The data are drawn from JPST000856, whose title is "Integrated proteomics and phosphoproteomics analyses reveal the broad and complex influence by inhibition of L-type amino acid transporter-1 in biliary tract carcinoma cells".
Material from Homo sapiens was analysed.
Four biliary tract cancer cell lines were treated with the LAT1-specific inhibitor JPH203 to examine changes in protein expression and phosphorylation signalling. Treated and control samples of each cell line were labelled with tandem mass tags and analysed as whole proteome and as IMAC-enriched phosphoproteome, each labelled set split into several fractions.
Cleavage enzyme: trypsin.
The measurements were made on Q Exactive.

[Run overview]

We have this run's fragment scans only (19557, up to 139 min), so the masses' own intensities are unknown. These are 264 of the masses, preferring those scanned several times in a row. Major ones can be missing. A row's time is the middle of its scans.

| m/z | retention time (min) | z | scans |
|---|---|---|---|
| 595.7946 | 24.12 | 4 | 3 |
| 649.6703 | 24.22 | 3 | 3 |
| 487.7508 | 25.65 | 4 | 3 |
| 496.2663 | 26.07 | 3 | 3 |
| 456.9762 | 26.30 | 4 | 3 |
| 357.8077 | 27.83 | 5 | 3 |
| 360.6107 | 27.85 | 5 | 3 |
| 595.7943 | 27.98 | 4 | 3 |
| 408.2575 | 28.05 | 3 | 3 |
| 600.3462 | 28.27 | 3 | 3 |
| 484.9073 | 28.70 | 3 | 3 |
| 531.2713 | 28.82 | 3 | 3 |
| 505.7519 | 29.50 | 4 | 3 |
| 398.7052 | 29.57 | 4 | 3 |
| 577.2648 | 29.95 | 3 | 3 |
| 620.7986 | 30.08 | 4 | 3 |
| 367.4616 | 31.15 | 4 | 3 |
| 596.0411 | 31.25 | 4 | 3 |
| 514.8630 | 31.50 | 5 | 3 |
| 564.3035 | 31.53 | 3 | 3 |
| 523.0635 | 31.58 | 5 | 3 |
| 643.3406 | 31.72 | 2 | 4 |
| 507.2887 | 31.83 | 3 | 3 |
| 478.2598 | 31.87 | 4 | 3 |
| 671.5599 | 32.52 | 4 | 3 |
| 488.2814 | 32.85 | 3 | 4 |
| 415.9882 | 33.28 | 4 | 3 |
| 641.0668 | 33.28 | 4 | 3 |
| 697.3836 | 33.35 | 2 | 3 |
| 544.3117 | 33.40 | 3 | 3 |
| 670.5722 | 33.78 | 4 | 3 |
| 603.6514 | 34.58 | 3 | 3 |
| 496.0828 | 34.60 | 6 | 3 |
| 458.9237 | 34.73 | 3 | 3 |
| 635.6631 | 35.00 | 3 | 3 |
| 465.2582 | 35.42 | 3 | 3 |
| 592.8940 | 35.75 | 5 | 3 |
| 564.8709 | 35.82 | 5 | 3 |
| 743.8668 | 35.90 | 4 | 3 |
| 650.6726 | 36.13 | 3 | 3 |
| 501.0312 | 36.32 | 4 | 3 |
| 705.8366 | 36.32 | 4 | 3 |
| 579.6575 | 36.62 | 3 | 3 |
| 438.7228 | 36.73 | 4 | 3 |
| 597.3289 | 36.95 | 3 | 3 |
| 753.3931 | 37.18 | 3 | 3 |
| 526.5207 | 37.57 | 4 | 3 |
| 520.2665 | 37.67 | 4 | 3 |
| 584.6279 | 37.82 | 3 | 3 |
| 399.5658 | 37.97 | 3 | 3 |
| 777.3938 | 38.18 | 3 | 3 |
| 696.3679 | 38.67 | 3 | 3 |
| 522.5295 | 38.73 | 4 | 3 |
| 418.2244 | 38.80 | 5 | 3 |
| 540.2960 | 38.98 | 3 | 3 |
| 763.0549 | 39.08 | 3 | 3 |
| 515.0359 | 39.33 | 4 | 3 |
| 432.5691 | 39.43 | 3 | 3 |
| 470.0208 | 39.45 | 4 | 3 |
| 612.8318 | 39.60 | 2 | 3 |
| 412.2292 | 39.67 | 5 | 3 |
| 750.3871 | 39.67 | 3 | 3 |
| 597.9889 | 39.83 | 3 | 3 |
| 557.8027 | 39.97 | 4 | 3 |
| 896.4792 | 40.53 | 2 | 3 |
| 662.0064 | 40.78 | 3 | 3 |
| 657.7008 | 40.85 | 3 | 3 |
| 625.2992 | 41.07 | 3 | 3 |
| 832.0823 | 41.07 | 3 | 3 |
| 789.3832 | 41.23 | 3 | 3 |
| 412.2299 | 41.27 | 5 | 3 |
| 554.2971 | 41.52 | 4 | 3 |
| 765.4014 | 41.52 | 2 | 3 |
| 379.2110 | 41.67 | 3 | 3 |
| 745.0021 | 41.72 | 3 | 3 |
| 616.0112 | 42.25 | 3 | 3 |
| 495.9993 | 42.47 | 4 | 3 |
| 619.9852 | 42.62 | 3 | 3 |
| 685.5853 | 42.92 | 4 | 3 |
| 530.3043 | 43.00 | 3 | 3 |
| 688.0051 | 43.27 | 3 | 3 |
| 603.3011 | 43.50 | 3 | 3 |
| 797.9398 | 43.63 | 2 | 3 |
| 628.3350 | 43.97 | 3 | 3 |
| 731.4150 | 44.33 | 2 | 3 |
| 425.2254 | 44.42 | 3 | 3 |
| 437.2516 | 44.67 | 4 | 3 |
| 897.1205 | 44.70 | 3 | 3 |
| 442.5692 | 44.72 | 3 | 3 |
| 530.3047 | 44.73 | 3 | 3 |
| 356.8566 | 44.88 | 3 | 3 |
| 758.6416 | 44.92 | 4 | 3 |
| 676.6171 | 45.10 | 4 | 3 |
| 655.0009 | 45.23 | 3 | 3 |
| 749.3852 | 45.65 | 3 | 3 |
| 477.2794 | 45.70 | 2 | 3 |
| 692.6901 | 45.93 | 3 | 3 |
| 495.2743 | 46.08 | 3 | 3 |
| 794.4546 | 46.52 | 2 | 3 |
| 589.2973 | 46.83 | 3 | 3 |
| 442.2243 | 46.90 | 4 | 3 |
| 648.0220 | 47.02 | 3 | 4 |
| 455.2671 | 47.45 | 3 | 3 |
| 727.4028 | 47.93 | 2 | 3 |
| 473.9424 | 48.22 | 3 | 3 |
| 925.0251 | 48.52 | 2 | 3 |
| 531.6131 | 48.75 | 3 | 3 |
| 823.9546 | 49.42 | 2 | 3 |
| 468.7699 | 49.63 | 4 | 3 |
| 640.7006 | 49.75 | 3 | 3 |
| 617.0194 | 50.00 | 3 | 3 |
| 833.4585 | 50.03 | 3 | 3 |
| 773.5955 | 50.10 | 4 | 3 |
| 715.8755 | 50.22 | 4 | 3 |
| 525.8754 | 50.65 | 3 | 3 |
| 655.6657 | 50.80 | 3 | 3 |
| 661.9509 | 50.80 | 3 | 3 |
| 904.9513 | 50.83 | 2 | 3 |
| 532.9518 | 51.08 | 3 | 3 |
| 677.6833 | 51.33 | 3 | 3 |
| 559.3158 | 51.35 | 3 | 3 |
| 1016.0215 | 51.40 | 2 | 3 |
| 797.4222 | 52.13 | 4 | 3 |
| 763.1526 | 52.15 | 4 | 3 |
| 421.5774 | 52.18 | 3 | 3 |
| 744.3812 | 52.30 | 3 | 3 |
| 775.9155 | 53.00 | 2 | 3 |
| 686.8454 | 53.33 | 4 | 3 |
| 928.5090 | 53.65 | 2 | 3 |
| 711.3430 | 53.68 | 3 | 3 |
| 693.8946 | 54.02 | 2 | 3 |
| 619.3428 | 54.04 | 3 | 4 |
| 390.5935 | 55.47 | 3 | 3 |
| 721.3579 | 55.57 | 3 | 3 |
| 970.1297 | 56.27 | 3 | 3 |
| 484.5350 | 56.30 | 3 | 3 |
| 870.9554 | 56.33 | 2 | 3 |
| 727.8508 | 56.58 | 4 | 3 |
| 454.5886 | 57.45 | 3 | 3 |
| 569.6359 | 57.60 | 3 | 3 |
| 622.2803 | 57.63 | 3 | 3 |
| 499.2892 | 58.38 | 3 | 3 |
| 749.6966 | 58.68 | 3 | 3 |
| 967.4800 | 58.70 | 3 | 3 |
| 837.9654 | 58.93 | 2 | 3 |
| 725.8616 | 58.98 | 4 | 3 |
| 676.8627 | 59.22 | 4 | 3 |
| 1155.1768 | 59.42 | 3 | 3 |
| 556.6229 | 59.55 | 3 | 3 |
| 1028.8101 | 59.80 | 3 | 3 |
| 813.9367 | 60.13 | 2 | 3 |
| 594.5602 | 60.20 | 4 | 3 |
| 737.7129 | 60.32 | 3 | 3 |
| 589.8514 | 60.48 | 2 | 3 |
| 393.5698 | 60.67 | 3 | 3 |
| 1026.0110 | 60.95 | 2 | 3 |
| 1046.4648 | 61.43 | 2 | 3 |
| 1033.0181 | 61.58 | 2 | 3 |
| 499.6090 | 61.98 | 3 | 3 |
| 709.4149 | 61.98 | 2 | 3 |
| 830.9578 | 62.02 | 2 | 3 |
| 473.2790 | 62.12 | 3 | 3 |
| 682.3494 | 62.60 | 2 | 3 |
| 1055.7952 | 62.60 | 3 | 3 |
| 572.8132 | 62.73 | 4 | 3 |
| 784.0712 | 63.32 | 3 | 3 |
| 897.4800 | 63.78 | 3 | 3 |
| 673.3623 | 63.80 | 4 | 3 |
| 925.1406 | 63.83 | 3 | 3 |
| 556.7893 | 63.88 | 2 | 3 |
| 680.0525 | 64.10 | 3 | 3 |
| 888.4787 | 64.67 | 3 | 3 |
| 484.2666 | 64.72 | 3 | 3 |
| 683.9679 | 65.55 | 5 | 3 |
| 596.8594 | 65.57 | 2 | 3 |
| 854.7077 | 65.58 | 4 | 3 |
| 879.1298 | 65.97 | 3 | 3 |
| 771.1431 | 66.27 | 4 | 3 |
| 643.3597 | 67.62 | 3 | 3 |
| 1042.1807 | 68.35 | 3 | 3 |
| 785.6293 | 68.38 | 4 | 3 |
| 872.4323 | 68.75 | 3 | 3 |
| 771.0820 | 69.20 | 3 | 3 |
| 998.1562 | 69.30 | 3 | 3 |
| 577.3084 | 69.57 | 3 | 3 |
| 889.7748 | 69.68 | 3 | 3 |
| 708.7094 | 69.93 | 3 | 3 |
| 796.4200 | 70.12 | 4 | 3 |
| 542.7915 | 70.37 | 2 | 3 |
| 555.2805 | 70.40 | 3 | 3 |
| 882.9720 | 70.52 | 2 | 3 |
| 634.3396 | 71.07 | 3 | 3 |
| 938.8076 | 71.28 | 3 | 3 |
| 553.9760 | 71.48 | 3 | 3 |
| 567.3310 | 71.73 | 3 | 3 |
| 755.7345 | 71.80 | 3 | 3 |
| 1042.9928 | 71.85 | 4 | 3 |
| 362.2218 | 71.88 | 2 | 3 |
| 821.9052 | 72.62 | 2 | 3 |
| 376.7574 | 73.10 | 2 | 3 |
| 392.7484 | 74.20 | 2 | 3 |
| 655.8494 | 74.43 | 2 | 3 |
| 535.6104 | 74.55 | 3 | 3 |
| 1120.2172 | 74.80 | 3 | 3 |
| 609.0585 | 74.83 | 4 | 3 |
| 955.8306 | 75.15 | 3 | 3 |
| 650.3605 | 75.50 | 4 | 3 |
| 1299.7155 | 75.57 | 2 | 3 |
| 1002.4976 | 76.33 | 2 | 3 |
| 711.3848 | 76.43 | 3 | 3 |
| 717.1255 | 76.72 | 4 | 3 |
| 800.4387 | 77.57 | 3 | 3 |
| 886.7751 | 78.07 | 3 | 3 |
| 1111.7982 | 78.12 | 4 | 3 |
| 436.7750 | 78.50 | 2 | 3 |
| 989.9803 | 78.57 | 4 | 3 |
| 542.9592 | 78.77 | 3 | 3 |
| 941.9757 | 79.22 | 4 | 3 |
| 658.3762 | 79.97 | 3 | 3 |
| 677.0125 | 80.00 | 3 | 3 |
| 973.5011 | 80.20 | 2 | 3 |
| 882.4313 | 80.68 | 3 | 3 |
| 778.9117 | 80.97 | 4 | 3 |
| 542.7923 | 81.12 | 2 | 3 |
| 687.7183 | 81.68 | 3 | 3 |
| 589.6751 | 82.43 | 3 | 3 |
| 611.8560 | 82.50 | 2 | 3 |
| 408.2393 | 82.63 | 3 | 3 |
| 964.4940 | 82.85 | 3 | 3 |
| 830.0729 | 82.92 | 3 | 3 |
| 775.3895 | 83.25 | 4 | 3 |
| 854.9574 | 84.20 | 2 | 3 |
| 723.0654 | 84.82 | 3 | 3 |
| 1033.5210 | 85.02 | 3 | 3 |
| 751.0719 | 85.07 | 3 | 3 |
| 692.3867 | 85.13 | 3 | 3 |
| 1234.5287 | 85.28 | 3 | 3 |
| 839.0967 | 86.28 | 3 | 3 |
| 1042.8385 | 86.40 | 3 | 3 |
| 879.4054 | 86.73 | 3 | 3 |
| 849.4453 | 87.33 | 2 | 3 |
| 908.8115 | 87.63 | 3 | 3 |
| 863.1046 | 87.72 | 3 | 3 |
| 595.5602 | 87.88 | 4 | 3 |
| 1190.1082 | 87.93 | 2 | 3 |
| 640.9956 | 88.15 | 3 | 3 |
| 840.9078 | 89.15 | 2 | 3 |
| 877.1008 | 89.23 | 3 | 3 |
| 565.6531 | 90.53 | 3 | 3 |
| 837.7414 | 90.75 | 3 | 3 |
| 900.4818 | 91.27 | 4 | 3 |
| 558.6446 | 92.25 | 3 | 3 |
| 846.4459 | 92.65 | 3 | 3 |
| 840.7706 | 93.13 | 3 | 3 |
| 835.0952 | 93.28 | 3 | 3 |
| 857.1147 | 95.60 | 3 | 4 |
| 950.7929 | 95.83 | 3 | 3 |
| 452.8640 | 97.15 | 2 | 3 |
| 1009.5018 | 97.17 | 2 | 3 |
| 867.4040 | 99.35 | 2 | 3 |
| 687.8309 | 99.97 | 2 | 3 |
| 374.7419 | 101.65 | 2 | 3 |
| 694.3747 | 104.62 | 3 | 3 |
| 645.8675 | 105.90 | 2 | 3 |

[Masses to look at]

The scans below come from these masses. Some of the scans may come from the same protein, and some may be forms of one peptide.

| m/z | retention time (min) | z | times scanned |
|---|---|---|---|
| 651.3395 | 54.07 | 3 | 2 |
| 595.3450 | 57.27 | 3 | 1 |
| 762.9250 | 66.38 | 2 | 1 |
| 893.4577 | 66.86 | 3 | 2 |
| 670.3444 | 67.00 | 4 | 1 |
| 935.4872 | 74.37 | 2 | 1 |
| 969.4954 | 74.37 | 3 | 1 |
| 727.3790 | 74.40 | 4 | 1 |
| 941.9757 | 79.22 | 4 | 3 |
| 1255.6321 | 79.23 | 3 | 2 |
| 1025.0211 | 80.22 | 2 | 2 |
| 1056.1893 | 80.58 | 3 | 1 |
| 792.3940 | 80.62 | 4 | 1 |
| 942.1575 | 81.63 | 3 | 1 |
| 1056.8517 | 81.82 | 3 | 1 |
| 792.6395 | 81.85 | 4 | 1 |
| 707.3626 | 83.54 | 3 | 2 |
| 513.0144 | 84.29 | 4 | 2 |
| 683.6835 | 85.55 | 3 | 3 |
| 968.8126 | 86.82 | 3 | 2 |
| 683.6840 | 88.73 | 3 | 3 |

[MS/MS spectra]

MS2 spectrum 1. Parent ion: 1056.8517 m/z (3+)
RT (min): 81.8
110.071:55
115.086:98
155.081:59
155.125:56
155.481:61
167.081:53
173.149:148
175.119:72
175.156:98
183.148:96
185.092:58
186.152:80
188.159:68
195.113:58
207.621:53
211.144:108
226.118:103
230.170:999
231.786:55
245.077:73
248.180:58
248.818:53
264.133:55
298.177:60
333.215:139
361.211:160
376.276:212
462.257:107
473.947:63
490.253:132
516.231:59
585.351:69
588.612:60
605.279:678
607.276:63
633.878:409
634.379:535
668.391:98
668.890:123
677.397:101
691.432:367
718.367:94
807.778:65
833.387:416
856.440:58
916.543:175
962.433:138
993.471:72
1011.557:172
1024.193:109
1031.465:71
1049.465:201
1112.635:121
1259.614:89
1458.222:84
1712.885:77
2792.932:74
Assigned peaks:
ion	m/z
y1	376.28
y4	691.43
y6	916.54
y8^2+	585.35
y9^2+	633.88
y10^2+	677.40
b1	361.21
b2	490.25
b3	605.28
b4	718.37
b5	833.39
b6	962.43
y10-H2O^2+	668.39
y14-NH3	1712.89
a1	333.22
a2	462.26
internal SP-H2O	167.08
internal PL-CO	183.15
internal SP	185.09
internal PP	195.11
internal PL	211.14
internal PQ	226.12
internal ED	245.08
tag ion	230.17
y9^2+ isotope	634.38
y10-H2O^2+ isotope	668.89
Putative peptide: (tmt)-MEDLDQ(deam)S(ph)PLVSSSDSPPRPQPAFK(tmt) with an M+1 precursor [0.90]

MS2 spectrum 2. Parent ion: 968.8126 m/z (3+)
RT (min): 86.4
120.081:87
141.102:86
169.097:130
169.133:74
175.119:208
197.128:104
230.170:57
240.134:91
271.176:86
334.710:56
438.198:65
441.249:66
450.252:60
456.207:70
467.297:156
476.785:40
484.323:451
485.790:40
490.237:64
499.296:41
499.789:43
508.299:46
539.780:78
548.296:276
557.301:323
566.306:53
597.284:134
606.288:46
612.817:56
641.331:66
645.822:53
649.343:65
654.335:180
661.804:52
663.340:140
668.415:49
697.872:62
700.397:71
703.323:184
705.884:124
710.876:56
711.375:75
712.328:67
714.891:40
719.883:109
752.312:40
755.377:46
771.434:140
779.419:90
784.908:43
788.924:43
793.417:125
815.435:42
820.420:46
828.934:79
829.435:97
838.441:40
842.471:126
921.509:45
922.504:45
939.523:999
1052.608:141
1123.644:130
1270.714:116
Assigned peaks:
ion	m/z
y1	175.12
y4	484.32
y6	700.40
y7	771.43
y8	842.47
y9	939.52
y10	1052.61
y11	1123.64
y12	1270.71
b9^2+	606.29
y2-NH3	271.18
y4-NH3	467.30
y9-H2O	921.51
y9-NH3	922.50
b4-H3PO4	668.42
b4-H3PO4^2+	334.71
b7-H3PO4^2+	450.25
b7-H2O^2+	490.24
b8-H3PO4^2+	499.79
b9-H3PO4^2+	557.30
b9-H2O^2+	597.28
b10-H2O^2+	661.80
b11-H3PO4^2+	712.33
b11-H2O^2+	752.31
internal PA-CO	141.10
internal PA	169.10
internal PV-CO	169.13
internal PV	197.13
internal PAA	240.13
internal PAASE	456.21
F immonium	120.08
tag ion	230.17
Putative peptide: (tmt)-RRGS(ph)SGSVDET(ph)LFALPAASEPVIR [0.45]; (tmt)-RRGS(ph)SGS(ph)VDETLFALPAASEPVIR [0.25]; (tmt)-RRGS(ph)S(ph)GSVDETLFALPAASEPVIR [0.20]
Positional isomers that this scan does not fully resolve.

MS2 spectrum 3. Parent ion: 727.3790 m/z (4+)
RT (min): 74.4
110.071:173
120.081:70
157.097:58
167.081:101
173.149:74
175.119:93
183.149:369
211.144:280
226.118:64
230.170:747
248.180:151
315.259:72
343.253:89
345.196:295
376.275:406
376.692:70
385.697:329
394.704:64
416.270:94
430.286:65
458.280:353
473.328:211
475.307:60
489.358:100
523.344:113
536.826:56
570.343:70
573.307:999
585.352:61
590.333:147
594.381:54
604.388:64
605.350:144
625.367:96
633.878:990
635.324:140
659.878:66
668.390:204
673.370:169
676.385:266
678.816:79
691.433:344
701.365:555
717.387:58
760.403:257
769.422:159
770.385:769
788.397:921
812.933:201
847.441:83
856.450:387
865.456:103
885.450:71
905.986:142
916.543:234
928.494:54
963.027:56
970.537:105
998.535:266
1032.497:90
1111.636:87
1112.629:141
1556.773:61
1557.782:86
Assigned peaks:
ion	m/z
y1	376.28
y2	523.34
y3	594.38
y4	691.43
y6	916.54
y7^2+	536.83
y8^2+	585.35
y9^2+	633.88
b1	345.20
b2	458.28
b3	573.31
b4	701.37
b5	788.40
b6	885.45
b7	998.54
y9-NH3^2+	625.37
y10-H3PO4^2+	668.39
y12-H3PO4^2+	769.42
y13-H3PO4^2+	812.93
y14-H3PO4^2+	856.45
y15-H3PO4^2+	905.99
b5-H2O	770.39
a2	430.29
a4	673.37
a5	760.40
a7	970.54
internal PL-CO	183.15
internal PL	211.14
internal PQ	226.12
F immonium	120.08
tag ion	230.17
Putative peptide: (tmt)-DLDQSPLVSSSDS(ph)PPRPQPAFK(tmt) [0.98]

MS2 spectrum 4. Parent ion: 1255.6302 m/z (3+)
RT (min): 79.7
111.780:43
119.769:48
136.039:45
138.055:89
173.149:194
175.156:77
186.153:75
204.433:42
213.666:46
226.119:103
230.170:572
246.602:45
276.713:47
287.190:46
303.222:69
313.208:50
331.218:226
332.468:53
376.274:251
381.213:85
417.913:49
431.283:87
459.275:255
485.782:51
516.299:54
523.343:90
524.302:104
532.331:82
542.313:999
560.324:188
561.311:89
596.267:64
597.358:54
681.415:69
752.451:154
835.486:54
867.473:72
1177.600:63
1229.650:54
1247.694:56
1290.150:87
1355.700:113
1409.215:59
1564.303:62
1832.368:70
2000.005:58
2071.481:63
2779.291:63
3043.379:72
Assigned peaks:
ion	m/z
y1	376.27
y2	523.34
y4	681.42
y5	752.45
y6	867.47
y10	1355.70
b1	331.22
b2	459.28
b3	560.32
b3-H2O	542.31
b6-H2O	835.49
a1	303.22
a2	431.28
a3	532.33
internal PQ	226.12
tag ion	230.17
Putative peptide: (tmt)-TQTPPVS(ph)PAPQPTEERLPSSPVYEDAASFK(tmt) [0.60]; (tmt)-TQTPPVSPAPQPTEERLPSS(ph)PVYEDAASFK(tmt) [0.15]; (tmt)-TQT(ph)PPVSPAPQPTEERLPSSPVYEDAASFK(tmt) [0.10]
Positional isomers that this scan does not fully resolve.

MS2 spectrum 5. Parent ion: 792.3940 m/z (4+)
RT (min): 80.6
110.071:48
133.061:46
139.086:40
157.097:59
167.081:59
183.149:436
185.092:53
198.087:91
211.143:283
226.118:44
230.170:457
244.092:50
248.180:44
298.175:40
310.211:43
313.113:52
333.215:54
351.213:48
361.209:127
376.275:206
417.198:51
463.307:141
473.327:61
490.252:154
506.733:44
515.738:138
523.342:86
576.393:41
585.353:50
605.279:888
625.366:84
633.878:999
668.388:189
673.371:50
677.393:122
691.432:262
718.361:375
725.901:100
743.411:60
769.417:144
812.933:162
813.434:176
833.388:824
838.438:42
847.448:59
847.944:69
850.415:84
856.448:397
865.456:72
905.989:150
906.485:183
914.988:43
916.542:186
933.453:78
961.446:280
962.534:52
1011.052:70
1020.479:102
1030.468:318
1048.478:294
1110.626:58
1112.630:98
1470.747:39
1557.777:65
Compared with scan 3, the neutral mass is about 260.06 Da heavier. The peaks in common include scan 3's y1, y2, y4, y6, y8^2+ and y9^2+. Moved by the same mass: that scan's b4 to 961.45 (b6 here), b5 to 1048.48 (b7 here).
Assigned peaks:
ion	m/z
y1	376.28
y2	523.34
y4	691.43
y6	916.54
y8^2+	585.35
y9^2+	633.88
b1	361.21
b2	490.25
b3	605.28
b4	718.36
b5	833.39
b6	961.45
b7	1048.48
y9-NH3^2+	625.37
y10-H3PO4^2+	668.39
y11-H3PO4^2+	725.90
y12-H3PO4^2+	769.42
y13-H3PO4^2+	812.93
y14-H3PO4^2+	856.45
y15-H3PO4^2+	905.99
y16-H3PO4^2+	962.53
y17-H3PO4^2+	1011.05
b7-H2O	1030.47
a1	333.22
a6	933.45
a7	1020.48
internal SP-CO	157.10
internal SP-H2O	167.08
internal PL-CO	183.15
internal SP	185.09
internal PL	211.14
internal PQ	226.12
internal DQ	244.09
internal SPL	298.18
internal PLV	310.21
internal PPR	351.21
internal PPRPQP	673.37
tag ion	230.17
y13-H3PO4^2+ isotope	813.43
y15-H3PO4^2+ isotope	906.49
Putative peptide: (tmt)-MEDLDQSPLVSSSDS(ph)PPRPQPAFK(tmt) [0.95]

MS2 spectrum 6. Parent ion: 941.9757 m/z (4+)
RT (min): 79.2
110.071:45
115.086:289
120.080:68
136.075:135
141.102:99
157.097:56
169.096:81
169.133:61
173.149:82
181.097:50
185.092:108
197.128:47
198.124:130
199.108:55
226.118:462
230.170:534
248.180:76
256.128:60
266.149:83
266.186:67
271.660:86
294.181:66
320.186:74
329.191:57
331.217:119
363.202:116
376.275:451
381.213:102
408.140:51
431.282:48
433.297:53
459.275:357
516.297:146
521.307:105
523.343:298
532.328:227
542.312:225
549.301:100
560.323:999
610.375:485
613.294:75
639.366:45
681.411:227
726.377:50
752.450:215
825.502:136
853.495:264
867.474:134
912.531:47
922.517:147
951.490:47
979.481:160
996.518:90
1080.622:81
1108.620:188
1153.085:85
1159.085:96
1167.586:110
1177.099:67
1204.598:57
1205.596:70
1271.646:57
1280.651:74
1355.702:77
Assigned peaks:
ion	m/z
y1	376.28
y2	523.34
y3	610.38
y4	681.41
y5	752.45
y6	867.47
y7	996.52
y10	1355.70
b1	331.22
b2	459.28
b3	560.32
b6	853.50
b9	1108.62
b20^2+	1205.60
y19-H3PO4^2+	1167.59
b3-H2O	542.31
b4-H2O	639.37
b7-H2O	922.52
a2	431.28
a3	532.33
a6	825.50
a9	1080.62
internal PA-CO	141.10
internal SP-CO	157.10
internal PA	169.10
internal PV-CO	169.13
internal TP-H2O	181.10
internal SP	185.09
internal PV	197.13
internal PQ-CO	198.12
internal TP	199.11
internal PQ	226.12
internal SPA	256.13
internal PAP	266.15
internal PPV	294.18
internal PPVS	381.21
internal YED	408.14
internal PPVSPA	549.30
internal PTEER	613.29
internal PTEERL	726.38
F immonium	120.08
Y immonium	136.08
tag ion	230.17
Putative peptide: (tmt)-TQTPPVSPAPQPTEERLPSS(ph)PVYEDAASFK(tmt) [0.55]; (tmt)-TQTPPVSPAPQPTEERLPS(ph)SPVYEDAASFK(tmt) [0.15]; (tmt)-TQTPPVSPAPQPT(ph)EERLPSSPVYEDAASFK(tmt) [0.15]; (tmt)-TQTPPVS(ph)PAPQPTEERLPSSPVYEDAASFK(tmt) [0.05]
Positional isomers that this scan does not fully resolve.

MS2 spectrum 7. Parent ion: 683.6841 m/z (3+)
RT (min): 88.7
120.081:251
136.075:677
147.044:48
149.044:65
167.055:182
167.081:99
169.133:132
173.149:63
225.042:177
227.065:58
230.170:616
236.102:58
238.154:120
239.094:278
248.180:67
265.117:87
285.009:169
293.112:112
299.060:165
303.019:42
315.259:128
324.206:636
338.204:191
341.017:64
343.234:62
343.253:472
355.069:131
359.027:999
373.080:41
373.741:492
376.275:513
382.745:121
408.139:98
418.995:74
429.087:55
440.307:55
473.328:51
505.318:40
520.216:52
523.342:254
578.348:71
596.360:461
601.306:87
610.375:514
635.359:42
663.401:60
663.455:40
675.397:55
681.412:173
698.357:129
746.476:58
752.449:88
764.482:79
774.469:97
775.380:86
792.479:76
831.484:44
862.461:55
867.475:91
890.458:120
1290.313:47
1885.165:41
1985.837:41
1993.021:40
Assigned peaks:
ion	m/z
y1	376.28
y2	523.34
y3	610.38
y4	681.41
y5	752.45
y6	867.48
b1	343.25
b2	440.31
b6	890.46
y4-H2O	663.40
b4-H3PO4	596.36
b6-H3PO4	792.48
a1	315.26
a6	862.46
internal YED	408.14
F immonium	120.08
Y immonium	136.08
tag ion	230.17
Putative peptide: (tmt)-LPSS(ph)PVYEDAASFK(tmt) [0.85]; (tmt)-LPS(ph)SPVYEDAASFK(tmt) [0.15]
Positional isomers that this scan does not fully resolve.

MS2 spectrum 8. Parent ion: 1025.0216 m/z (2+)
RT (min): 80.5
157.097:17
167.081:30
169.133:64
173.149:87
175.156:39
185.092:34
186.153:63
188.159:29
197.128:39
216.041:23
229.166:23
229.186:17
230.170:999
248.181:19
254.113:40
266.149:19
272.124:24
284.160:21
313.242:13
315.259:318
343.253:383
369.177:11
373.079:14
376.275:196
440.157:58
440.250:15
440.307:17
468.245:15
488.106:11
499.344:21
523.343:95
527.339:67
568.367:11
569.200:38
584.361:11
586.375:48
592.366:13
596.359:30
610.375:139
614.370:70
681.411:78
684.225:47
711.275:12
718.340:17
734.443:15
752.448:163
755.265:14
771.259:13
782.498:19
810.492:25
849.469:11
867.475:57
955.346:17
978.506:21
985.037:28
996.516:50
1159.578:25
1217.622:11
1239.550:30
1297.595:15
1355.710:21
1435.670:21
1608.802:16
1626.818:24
Same neutral mass as scan 7, in a different charge state, but 8 min earlier. A modification may sit on another residue here, which would move the fragments between the two sites. Shared peaks include that scan's b1, b2, y1, y2, y3, y4, y5 and y6.
Assigned peaks:
ion	m/z
y1	376.28
y2	523.34
y3	610.38
y4	681.41
y5	752.45
y6	867.48
y7	996.52
y8	1239.55
y10	1435.67
y10^2+	718.34
b1	343.25
b2	440.31
b3	527.34
b4	614.37
b6	810.49
b9	1297.60
y3-H2O	592.37
y5-H2O	734.44
y6-H2O	849.47
y7-H2O	978.51
b4-H2O	596.36
a1	315.26
a3	499.34
a4	586.38
a6	782.50
internal PS-CO	157.10
internal PS-H2O	167.08
internal PV-CO	169.13
internal PS	185.09
internal PV	197.13
internal PSS-H2O	254.11
internal SPV-H2O	266.15
internal PSS	272.12
internal SPV	284.16
internal PSSP	369.18
internal Y(ph)E	373.08
internal PVY(ph)	440.16
internal PSSPV	468.25
internal Y(ph)ED	488.11
internal PVY(ph)E	569.20
internal PVY(ph)ED	684.23
internal PSSPVY(ph)	711.28
internal PVY(ph)EDA	755.27
Y(ph) immonium	216.04
tag ion	230.17
Putative peptide: (tmt)-LPSSPVY(ph)EDAASFK(tmt) [0.98]

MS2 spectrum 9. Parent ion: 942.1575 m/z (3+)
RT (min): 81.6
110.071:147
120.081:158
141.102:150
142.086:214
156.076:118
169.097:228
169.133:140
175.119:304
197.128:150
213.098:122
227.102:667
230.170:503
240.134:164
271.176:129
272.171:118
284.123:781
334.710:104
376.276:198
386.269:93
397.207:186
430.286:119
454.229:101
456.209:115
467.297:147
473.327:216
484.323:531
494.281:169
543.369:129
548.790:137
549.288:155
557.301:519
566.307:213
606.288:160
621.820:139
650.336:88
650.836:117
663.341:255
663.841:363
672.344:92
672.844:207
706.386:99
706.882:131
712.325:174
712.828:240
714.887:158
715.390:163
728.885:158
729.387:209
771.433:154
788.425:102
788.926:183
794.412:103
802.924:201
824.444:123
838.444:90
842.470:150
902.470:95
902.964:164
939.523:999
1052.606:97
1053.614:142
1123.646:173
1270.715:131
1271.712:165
Assigned peaks:
ion	m/z
y1	175.12
y4	484.32
y7	771.43
y8	842.47
y9	939.52
y10	1052.61
y11	1123.65
y12	1270.72
b1	386.27
b9^2+	606.29
y2-NH3	271.18
y4-NH3	467.30
b4-H3PO4^2+	334.71
b9-H3PO4^2+	557.30
b10-H3PO4^2+	621.82
b11-H3PO4^2+	672.34
b11-H2O^2+	712.33
b12-H3PO4^2+	728.89
internal PAA	240.13
internal PAASE	456.21
F immonium	120.08
tag ion	230.17
b11-H2O^2+ isotope	712.83
b12-H3PO4^2+ isotope	729.39
y12 isotope	1271.71
Putative peptide: (tmt)-RRGS(ph)SGSVDETLFALPAASEPVIR [0.75]; (tmt)-RRGSSGS(ph)VDETLFALPAASEPVIR [0.15]; (tmt)-RRGSS(ph)GSVDETLFALPAASEPVIR [0.05]
Positional isomers that this scan does not fully resolve.

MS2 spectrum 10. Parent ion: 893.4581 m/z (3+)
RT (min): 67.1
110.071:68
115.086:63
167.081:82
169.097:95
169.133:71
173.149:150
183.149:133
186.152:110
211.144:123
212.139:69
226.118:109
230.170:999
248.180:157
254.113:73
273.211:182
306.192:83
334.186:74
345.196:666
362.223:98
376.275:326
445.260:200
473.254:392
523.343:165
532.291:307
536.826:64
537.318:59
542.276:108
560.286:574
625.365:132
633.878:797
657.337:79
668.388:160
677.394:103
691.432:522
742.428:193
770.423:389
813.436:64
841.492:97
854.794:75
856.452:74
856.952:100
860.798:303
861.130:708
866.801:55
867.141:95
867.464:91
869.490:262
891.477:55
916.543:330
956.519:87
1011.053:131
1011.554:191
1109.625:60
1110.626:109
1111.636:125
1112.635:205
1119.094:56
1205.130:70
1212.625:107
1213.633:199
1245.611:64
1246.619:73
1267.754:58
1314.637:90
Relative to scan 3, this peptide measures about 228.13 Da lighter. Shared peaks include scan 3's b1, y1, y2, y4, y6, y7^2+ and y9^2+.
Assigned peaks:
ion	m/z
y1	376.28
y2	523.34
y4	691.43
y6	916.54
y7^2+	536.83
y9^2+	633.88
b1	345.20
b2	473.25
b3	560.29
b4	657.34
b5	770.42
b6	869.49
b7	956.52
b10	1245.61
y9-NH3^2+	625.37
y10-H3PO4^2+	668.39
y14-H3PO4^2+	856.45
y17-H3PO4^2+	1011.05
b3-H2O	542.28
b11-H3PO4	1314.64
a2	445.26
a3	532.29
a5	742.43
a6	841.49
precursor-H3PO4^3+	860.80
internal PA	169.10
internal PL-CO	183.15
internal PL	211.14
internal PQ	226.12
tag ion	230.17
y14-H3PO4^2+ isotope	856.95
precursor-H3PO4^3+ isotope	861.13
y17-H3PO4^2+ isotope	1011.55
b10 isotope	1246.62
Putative peptide: (tmt)-DQSPLVSSSDS(ph)PPRPQPAFK(tmt) [0.90]

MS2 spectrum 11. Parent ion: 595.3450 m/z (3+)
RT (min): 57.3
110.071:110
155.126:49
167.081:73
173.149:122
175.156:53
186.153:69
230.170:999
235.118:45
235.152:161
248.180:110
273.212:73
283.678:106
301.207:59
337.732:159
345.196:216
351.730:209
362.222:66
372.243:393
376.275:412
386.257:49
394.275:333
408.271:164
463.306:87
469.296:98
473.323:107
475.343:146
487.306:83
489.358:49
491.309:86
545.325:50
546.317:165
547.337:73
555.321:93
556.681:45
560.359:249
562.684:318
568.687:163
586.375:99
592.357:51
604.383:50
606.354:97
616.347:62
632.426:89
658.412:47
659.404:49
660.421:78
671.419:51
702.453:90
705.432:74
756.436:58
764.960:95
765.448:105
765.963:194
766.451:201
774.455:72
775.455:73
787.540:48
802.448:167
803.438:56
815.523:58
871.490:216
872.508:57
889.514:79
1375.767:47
Assigned peaks:
ion	m/z
y1	376.28
y2	475.34
y3	604.38
y4	705.43
b1	345.20
b2	702.45
b2^2+	351.73
b3^2+	408.27
y3-H2O	586.38
y5-H3PO4	774.46
b5-H3PO4^2+	491.31
b7-H3PO4^2+	606.35
a3	787.54
precursor-H3PO4^3+	562.68
tag ion	230.17
y5-H3PO4 isotope	775.46
Putative peptide: (tmt)-DK(tmt)LPS(ph)TEVK(tmt) [0.98]

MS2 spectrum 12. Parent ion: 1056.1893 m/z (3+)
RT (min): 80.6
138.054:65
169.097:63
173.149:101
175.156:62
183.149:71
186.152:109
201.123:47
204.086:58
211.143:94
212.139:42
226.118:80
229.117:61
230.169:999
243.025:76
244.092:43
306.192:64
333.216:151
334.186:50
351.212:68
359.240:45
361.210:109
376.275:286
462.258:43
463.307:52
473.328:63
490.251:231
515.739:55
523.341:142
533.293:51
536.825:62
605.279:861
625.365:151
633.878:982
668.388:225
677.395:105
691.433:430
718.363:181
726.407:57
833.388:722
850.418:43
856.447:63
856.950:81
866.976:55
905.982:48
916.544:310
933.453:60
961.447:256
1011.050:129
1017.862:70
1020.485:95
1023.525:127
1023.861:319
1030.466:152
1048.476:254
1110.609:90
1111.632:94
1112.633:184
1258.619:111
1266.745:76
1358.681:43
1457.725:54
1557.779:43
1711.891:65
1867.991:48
Same neutral mass as scan 5, in a different charge state and at about the same time. Shared peaks include scan 5's b5, b6, b7, y1, y2, y4, y6 and y9^2+.
Assigned peaks:
ion	m/z
y1	376.28
y2	523.34
y4	691.43
y6	916.54
y7^2+	536.83
y9	1266.75
y9^2+	633.88
b1	361.21
b2	490.25
b3	605.28
b4	718.36
b5	833.39
b6	961.45
b7	1048.48
b9	1258.62
y9-NH3^2+	625.37
y10-H3PO4^2+	668.39
y14-H3PO4	1711.89
y14-H3PO4^2+	856.45
y15-H3PO4^2+	905.98
y17-H3PO4^2+	1011.05
b7-H2O	1030.47
a1	333.22
a2	462.26
a6	933.45
a7	1020.49
precursor-H3PO4^3+	1023.53
internal PA	169.10
internal PL-CO	183.15
internal DL-CO	201.12
internal PL	211.14
internal PQ	226.12
internal DL	229.12
internal DQ	244.09
internal PPR	351.21
tag ion	230.17
y14-H3PO4^2+ isotope	856.95
precursor-H3PO4^3+ isotope	1023.86
Putative peptide: (tmt)-MEDLDQSPLVSSSDS(ph)PPRPQPAFK(tmt) [0.75]; (tmt)-MEDLDQSPLVSS(ph)SDSPPRPQPAFK(tmt) [0.10]; (tmt)-MEDLDQSPLVS(ph)SSDSPPRPQPAFK(tmt) [0.05]; (tmt)-MEDLDQSPLVSSS(ph)DSPPRPQPAFK(tmt) [0.05]
Positional isomers that this scan does not fully resolve.

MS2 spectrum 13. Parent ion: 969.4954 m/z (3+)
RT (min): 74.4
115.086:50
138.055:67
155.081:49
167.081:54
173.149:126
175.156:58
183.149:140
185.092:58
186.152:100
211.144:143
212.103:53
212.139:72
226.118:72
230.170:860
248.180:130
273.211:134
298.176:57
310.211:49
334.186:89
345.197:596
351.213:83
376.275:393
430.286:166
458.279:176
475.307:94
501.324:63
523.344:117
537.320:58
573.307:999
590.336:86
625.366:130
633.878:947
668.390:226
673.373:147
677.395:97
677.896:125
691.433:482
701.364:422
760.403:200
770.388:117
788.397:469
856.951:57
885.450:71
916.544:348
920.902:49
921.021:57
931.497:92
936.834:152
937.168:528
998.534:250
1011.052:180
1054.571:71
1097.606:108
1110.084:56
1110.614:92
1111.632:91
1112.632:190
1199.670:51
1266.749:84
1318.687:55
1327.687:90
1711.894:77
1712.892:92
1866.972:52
The same neutral mass as scan 3, at another charge and at about the same time. The peaks in common include that scan's b5, b6, b7, y1, y2, y4, y6 and y9^2+.
Assigned peaks:
ion	m/z
y1	376.28
y2	523.34
y4	691.43
y6	916.54
y9	1266.75
y9^2+	633.88
b1	345.20
b2	458.28
b3	573.31
b4	701.36
b5	788.40
b6	885.45
b7	998.53
b8	1097.61
y9-NH3^2+	625.37
y10-H3PO4^2+	668.39
y14-H3PO4	1711.89
y17-H3PO4^2+	1011.05
y18-H3PO4^2+	1054.57
b5-H2O	770.39
a2	430.29
a4	673.37
a5	760.40
precursor-H3PO4^3+	936.83
internal SP-H2O	167.08
internal PL-CO	183.15
internal SP	185.09
internal PL	211.14
internal PQ	226.12
internal SPL	298.18
internal PLV	310.21
internal PPR	351.21
tag ion	230.17
y14-H3PO4 isotope	1712.89
Putative peptide: (tmt)-DLDQSPLVSSSDS(ph)PPRPQPAFK(tmt) [0.70]; (tmt)-DLDQSPLVS(ph)SSDSPPRPQPAFK(tmt) [0.10]; (tmt)-DLDQSPLVSS(ph)SDSPPRPQPAFK(tmt) [0.10]; (tmt)-DLDQSPLVSSS(ph)DSPPRPQPAFK(tmt) [0.10]
Positional isomers that this scan does not fully resolve.

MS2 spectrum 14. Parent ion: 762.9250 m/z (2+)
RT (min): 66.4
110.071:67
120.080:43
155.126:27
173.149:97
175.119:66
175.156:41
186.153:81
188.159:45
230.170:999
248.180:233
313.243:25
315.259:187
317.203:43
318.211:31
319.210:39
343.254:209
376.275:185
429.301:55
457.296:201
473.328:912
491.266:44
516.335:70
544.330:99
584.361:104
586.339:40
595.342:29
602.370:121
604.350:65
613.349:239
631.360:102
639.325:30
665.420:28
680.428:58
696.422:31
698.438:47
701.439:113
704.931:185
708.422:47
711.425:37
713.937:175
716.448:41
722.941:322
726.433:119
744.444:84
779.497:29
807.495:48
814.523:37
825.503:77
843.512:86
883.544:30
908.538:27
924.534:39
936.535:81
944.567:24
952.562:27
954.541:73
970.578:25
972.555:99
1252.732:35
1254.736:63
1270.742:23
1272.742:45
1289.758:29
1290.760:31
Assigned peaks:
ion	m/z
y1	376.28
y2	473.33
y3	602.37
y4	701.44
y5	814.52
y6^2+	491.27
b1	343.25
b2	457.30
b3	544.33
y3-H2O	584.36
y6-H3PO4	883.54
y7-H3PO4	970.58
b4-H3PO4	613.35
b5-H3PO4	726.43
b6-H3PO4	825.50
b7-H3PO4	954.54
a1	315.26
a2	429.30
a3	516.34
precursor-H3PO4^2+	713.94
tag ion	230.17
Putative peptide: (tmt)-LNSS(ph)IVEPK(tmt) [0.98]

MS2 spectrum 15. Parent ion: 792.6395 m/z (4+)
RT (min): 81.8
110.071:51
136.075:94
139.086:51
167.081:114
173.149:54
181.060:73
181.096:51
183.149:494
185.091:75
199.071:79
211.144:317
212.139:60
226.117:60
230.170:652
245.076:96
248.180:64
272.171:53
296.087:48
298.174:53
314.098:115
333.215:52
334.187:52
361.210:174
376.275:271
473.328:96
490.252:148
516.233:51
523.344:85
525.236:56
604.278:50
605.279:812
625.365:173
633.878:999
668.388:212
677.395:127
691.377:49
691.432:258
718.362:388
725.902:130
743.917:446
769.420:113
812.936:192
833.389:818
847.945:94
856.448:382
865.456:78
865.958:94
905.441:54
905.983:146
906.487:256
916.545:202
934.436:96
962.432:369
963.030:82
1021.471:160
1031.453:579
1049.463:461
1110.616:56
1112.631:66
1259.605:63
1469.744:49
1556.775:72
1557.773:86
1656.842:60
Assigned peaks:
ion	m/z
y1	376.28
y2	523.34
y4	691.43
y6	916.55
y9^2+	633.88
y14^2+	905.44
b1	361.21
b2	490.25
b3	605.28
b4	718.36
b5	833.39
y9-NH3^2+	625.37
y10-H3PO4^2+	668.39
y11-H3PO4^2+	725.90
y12-H3PO4^2+	769.42
y13-H3PO4^2+	812.94
y14-H3PO4^2+	856.45
y15-H3PO4^2+	905.98
b7-NH3	1031.45
a1	333.22
internal SP-H2O	167.08
internal PL-CO	183.15
internal SP	185.09
internal PL	211.14
internal PQ	226.12
internal ED	245.08
internal SPL	298.17
tag ion	230.17
y15-H3PO4^2+ isotope	906.49
Putative peptide: (tmt)-MEDLDQSPLVSSSDS(ph)PPRPQPAFK(tmt) with an M+1 precursor [0.95]

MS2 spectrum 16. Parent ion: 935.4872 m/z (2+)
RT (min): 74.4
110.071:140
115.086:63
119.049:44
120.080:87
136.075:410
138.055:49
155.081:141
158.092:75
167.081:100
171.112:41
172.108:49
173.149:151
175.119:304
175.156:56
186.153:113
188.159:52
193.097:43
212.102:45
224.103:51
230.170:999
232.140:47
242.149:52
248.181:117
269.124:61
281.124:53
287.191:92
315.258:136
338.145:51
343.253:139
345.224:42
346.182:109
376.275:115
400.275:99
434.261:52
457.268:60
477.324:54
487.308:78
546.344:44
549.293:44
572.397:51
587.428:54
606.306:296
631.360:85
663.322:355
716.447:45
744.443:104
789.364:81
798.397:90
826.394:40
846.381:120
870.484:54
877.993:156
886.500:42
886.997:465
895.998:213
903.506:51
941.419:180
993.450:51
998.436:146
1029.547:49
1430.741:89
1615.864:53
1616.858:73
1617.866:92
Assigned peaks:
ion	m/z
y1	175.12
y3	345.22
b1	343.25
b2	400.28
b3	487.31
b5	631.36
b6	744.44
y1-NH3	158.09
b8-H2O	870.48
a1	315.26
a6	716.45
precursor-H3PO4^2+	886.50
tag ion	230.17
Putative peptide: (tmt)-LGSSGLGSASS(ph)IQAAVR [0.45]; (tmt)-LGSSGLGS(ph)ASSIQAAVR [0.30]; (tmt)-LGSSGLGSAS(ph)SIQAAVR [0.10]
Positional isomers that this scan does not fully resolve.

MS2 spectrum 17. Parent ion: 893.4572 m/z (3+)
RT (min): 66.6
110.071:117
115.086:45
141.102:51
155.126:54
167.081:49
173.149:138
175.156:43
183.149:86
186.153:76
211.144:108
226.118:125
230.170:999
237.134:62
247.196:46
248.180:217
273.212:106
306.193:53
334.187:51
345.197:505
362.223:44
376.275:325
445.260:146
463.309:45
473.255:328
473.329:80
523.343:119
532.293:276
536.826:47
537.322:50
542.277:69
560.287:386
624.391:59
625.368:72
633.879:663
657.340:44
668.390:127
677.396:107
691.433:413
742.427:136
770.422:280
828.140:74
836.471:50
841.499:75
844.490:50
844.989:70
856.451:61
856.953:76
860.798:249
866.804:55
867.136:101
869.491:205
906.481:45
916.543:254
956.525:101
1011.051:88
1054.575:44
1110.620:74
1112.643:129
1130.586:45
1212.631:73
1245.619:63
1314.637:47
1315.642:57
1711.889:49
Same precursor as scan 10. The peaks in common include scan 10's b7, b10, y1, y2, y4, y6, y7^2+ and y9^2+.
Assigned peaks:
ion	m/z
y1	376.28
y2	523.34
y4	691.43
y6	916.54
y7^2+	536.83
y9^2+	633.88
b1	345.20
b2	473.26
b3	560.29
b4	657.34
b5	770.42
b6	869.49
b7	956.53
b9	1130.59
b10	1245.62
y9-NH3^2+	625.37
y10-H3PO4^2+	668.39
y14-H3PO4	1711.89
y14-H3PO4^2+	856.45
y17-H3PO4^2+	1011.05
y18-H3PO4^2+	1054.58
b3-H2O	542.28
b11-H3PO4	1314.64
a2	445.26
a3	532.29
a5	742.43
a6	841.50
precursor-H3PO4^3+	860.80
internal PL-CO	183.15
internal PL	211.14
internal PQ	226.12
tag ion	230.17
y14-H3PO4^2+ isotope	856.95
b11-H3PO4 isotope	1315.64
Putative peptide: (tmt)-DQSPLVSSSDS(ph)PPRPQPAFK(tmt) [0.98]

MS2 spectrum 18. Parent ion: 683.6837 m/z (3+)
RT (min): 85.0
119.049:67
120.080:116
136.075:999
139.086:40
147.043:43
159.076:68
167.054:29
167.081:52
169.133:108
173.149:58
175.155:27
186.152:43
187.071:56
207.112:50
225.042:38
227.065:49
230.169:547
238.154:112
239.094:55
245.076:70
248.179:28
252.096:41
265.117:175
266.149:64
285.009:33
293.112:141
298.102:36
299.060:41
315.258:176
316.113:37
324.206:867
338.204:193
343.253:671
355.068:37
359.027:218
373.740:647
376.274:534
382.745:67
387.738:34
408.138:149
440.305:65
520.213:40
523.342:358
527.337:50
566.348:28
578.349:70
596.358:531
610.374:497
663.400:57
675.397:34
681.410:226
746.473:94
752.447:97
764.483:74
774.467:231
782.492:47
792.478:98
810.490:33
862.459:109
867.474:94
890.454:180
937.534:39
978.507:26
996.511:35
The same neutral mass as scan 8, in a different charge state, but 5 min later. A modification may sit on another residue here, which would move the fragments between the two sites. The peaks in common include that scan's b3, y1, y2, y3, y4, y5, y6 and y7.
Assigned peaks:
ion	m/z
y1	376.27
y2	523.34
y3	610.37
y4	681.41
y5	752.45
y6	867.47
y7	996.51
b1	343.25
b2	440.31
b3	527.34
b6	890.45
y4-H2O	663.40
y7-H2O	978.51
b4-H3PO4	596.36
b6-H3PO4	792.48
a1	315.26
a6	862.46
internal AS	159.08
internal DA	187.07
internal ED-H2O	227.07
internal ED	245.08
internal YE-CO	265.12
internal YE	293.11
internal EDA-H2O	298.10
internal EDA	316.11
internal YED	408.14
F immonium	120.08
Y immonium	136.08
tag ion	230.17
Putative peptide: (tmt)-LPSS(ph)PVYEDAASFK(tmt) [0.98]

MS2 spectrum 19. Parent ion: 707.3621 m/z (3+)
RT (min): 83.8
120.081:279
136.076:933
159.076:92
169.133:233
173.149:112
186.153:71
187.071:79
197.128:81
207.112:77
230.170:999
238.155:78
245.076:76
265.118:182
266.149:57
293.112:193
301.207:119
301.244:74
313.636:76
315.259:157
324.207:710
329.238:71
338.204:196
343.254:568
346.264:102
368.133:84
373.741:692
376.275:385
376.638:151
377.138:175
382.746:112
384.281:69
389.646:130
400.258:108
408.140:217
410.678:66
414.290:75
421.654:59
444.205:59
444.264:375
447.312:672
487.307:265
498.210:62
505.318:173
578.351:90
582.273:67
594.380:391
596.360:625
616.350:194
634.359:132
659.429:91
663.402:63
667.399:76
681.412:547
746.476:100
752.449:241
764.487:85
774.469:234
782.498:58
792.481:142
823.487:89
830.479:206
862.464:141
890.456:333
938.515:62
Compared with scan 7, the neutral mass is about 71.03 Da heavier. Shared peaks include that scan's b1 and b6. Shifted by that mass: scan 7's y1 to 447.31 (y2 here), y2 to 594.38 (y3 here), y3 to 681.41 (y4 here), y4 to 752.45 (y5 here), y5 to 823.49 (y6 here).
Assigned peaks:
ion	m/z
y2	447.31
y3	594.38
y4	681.41
y5	752.45
y6	823.49
y7	938.52
b1	343.25
b6	890.46
y4-H2O	663.40
b4-H3PO4	596.36
b6-H3PO4	792.48
a1	315.26
a6	862.46
internal YED	408.14
F immonium	120.08
Y immonium	136.08
tag ion	230.17
Putative peptide: (tmt)-LPSS(ph)PVYEDAASFK(tmt)A [0.75]; (tmt)-LPS(ph)SPVYEDAASFK(tmt)A [0.25]
Positional isomers that this scan does not fully resolve.

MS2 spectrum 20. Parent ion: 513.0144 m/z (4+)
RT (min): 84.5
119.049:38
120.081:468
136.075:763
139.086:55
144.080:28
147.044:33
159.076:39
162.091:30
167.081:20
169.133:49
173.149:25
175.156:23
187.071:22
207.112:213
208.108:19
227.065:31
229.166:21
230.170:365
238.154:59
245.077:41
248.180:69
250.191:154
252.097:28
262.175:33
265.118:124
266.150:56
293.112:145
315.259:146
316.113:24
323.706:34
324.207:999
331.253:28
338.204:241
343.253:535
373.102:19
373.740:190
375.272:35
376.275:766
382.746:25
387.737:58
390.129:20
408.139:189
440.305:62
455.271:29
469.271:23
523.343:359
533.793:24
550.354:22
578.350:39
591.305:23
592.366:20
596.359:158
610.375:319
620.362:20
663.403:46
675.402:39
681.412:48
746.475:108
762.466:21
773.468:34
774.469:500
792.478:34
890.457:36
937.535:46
The same neutral mass as scan 8, in a different charge state, but 4 min later. A modification may sit on another residue here, which would move the fragments between the two sites. Recurring here: scan 8's b1, b2, y1, y2, y3 and y4.
Assigned peaks:
ion	m/z
y1	376.28
y2	523.34
y2^2+	262.18
y3	610.38
y4	681.41
b1	343.25
b2	440.31
b6	890.46
y3-H2O	592.37
y4-H2O	663.40
b4-H3PO4	596.36
b6-H3PO4	792.48
a1	315.26
internal AS	159.08
internal DA	187.07
internal ED-H2O	227.07
internal ED	245.08
internal YE-CO	265.12
internal YE	293.11
internal EDA	316.11
internal YED-H2O	390.13
internal YED	408.14
F immonium	120.08
Y immonium	136.08
tag ion	230.17
Putative peptide: (tmt)-LPSS(ph)PVYEDAASFK(tmt) [0.75]; (tmt)-LPS(ph)SPVYEDAASFK(tmt) [0.20]
Positional isomers that this scan does not fully resolve.

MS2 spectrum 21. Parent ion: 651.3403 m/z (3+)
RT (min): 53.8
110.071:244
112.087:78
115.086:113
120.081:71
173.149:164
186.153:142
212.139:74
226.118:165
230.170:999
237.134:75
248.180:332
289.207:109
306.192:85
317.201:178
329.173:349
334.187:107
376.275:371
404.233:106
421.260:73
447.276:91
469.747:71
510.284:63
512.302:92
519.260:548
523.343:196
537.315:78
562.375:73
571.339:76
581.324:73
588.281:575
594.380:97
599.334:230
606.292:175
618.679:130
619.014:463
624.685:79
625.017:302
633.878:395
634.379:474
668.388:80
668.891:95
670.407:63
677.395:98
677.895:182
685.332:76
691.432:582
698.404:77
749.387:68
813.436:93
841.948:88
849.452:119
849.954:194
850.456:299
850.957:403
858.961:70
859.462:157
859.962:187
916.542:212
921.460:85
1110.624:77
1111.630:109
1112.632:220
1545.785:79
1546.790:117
Against scan 17, the neutral mass is about 726.35 Da lighter. Shared peaks include scan 17's y1, y2, y4, y6 and y9^2+. Moved by the same mass: scan 17's b9 to 404.23 (b2 here), b10 to 519.26 (b3 here).
Assigned peaks:
ion	m/z
y1	376.28
y2	523.34
y3	594.38
y4	691.43
y6	916.54
y9^2+	633.88
b1	317.20
b2	404.23
b3	519.26
y10-H3PO4^2+	668.39
b4-H3PO4	588.28
b5-H3PO4	685.33
b7-H3PO4^2+	469.75
a1	289.21
precursor-H3PO4^3+	618.68
R-NH3 immonium	112.09
F immonium	120.08
tag ion	230.17
y9^2+ isotope	634.38
y10-H3PO4^2+ isotope	668.89
Putative peptide: (tmt)-SSDS(ph)PPRPQPAFK(tmt) [0.99]

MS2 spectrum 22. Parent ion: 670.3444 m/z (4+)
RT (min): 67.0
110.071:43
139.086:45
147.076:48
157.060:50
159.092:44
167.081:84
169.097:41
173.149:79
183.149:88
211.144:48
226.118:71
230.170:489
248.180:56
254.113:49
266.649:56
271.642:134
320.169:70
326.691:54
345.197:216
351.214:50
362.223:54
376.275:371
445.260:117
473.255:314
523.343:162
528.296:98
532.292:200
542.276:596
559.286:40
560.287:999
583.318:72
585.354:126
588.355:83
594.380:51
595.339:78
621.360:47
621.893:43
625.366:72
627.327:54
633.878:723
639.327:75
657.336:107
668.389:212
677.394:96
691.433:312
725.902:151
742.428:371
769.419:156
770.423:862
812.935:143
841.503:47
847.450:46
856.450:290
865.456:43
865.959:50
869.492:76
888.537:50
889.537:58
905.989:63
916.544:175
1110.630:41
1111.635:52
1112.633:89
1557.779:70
Same neutral mass as scan 17, in a different charge state and at about the same time. Shared peaks include scan 17's b4, b5, b6, y1, y2, y4, y6 and y9^2+.
Assigned peaks:
ion	m/z
y1	376.28
y2	523.34
y3	594.38
y4	691.43
y6	916.54
y8^2+	585.35
y9^2+	633.88
b1	345.20
b2	473.26
b3	560.29
b4	657.34
b5	770.42
b6	869.49
y9-NH3^2+	625.37
y10-H3PO4^2+	668.39
y11-H3PO4^2+	725.90
y12-H3PO4^2+	769.42
y13-H3PO4^2+	812.94
y14-H3PO4^2+	856.45
y15-H3PO4^2+	905.99
b3-H2O	542.28
b4-H2O	639.33
a2	445.26
a3	532.29
a5	742.43
internal PA	169.10
internal PL-CO	183.15
internal PL	211.14
internal PQ	226.12
internal PPR	351.21
tag ion	230.17
Putative peptide: (tmt)-DQSPLVSSSDS(ph)PPRPQPAFK(tmt) [0.98]

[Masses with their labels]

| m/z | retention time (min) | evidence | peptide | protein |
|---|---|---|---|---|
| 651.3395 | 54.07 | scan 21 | (tmt)-SSDS(ph)PPRPQPAFK(tmt) | RTN4 |
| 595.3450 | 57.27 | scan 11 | (tmt)-DK(tmt)LPS(ph)TEVK(tmt) | NFKB2 |
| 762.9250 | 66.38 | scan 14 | (tmt)-LNSS(ph)IVEPK(tmt) | NFKB2 (or a close relative) |
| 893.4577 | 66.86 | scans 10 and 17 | (tmt)-DQSPLVSSSDS(ph)PPRPQPAFK(tmt) | RTN4 |
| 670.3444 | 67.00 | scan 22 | (tmt)-DQSPLVSSSDS(ph)PPRPQPAFK(tmt) | RTN4 |
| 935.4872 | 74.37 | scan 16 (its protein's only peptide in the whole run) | (tmt)-LGSSGLGSASS(ph)IQAAVR (site uncertain) | HUWE1 (rests on one peptide) |
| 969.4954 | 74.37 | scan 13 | (tmt)-DLDQSPLVSSSDS(ph)PPRPQPAFK(tmt) (site uncertain) | RTN4 |
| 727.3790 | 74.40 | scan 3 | (tmt)-DLDQSPLVSSSDS(ph)PPRPQPAFK(tmt) | RTN4 |
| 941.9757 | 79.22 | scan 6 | (tmt)-TQTPPVSPAPQPTEERLPSS(ph)PVYEDAASFK(tmt) (site uncertain) | CTTN |
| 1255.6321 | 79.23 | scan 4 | (tmt)-TQTPPVS(ph)PAPQPTEERLPSSPVYEDAASFK(tmt) (site uncertain) | CTTN |
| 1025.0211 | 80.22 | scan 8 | (tmt)-LPSSPVY(ph)EDAASFK(tmt) | CTTN |
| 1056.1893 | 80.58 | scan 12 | (tmt)-MEDLDQSPLVSSSDS(ph)PPRPQPAFK(tmt) (site uncertain) | RTN4 |
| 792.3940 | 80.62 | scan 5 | (tmt)-MEDLDQSPLVSSSDS(ph)PPRPQPAFK(tmt) | RTN4 |
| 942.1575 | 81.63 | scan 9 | (tmt)-RRGS(ph)SGSVDETLFALPAASEPVIR (site uncertain) | RTN4 |
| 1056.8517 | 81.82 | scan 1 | (tmt)-MEDLDQ(deam)S(ph)PLVSSSDSPPRPQPAFK(tmt) with an M+1 precursor | RTN4 |
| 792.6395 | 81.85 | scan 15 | (tmt)-MEDLDQSPLVSSSDS(ph)PPRPQPAFK(tmt) with an M+1 precursor | RTN4 |
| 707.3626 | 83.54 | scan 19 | (tmt)-LPSS(ph)PVYEDAASFK(tmt)A (site uncertain) | CTTN |
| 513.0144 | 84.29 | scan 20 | (tmt)-LPSS(ph)PVYEDAASFK(tmt) (site uncertain) | CTTN |
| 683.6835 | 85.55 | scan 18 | (tmt)-LPSS(ph)PVYEDAASFK(tmt) | CTTN |
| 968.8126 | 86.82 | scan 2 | (tmt)-RRGS(ph)SGSVDET(ph)LFALPAASEPVIR (site uncertain) | RTN4 |
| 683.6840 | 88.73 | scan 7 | (tmt)-LPSS(ph)PVYEDAASFK(tmt) (site uncertain) | CTTN |

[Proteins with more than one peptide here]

- Scans 1, 2, 3, 5, 9, 10, 12, 13, 15, 17, 21 and 22: 5 peptides of Reticulon-4 (RTN4, Q9NQC3). These scans cover residues 1-24 and 178-201 of its 1192 residues.
- Scans 4, 6, 7, 8, 18, 19 and 20: 3 peptides of Src substrate cortactin (CTTN, Q14247). These scans cover residues 399-429 of its 550 residues.
- Scans 11 and 14: 2 peptides of Isoform 4 of Nuclear factor NF-kappa-B p100 subunit (NFKB2, Q00653-4). These scans cover residues 20-28 and 854-862 of its 899 residues. 1 of the peptides could also come from a close relative.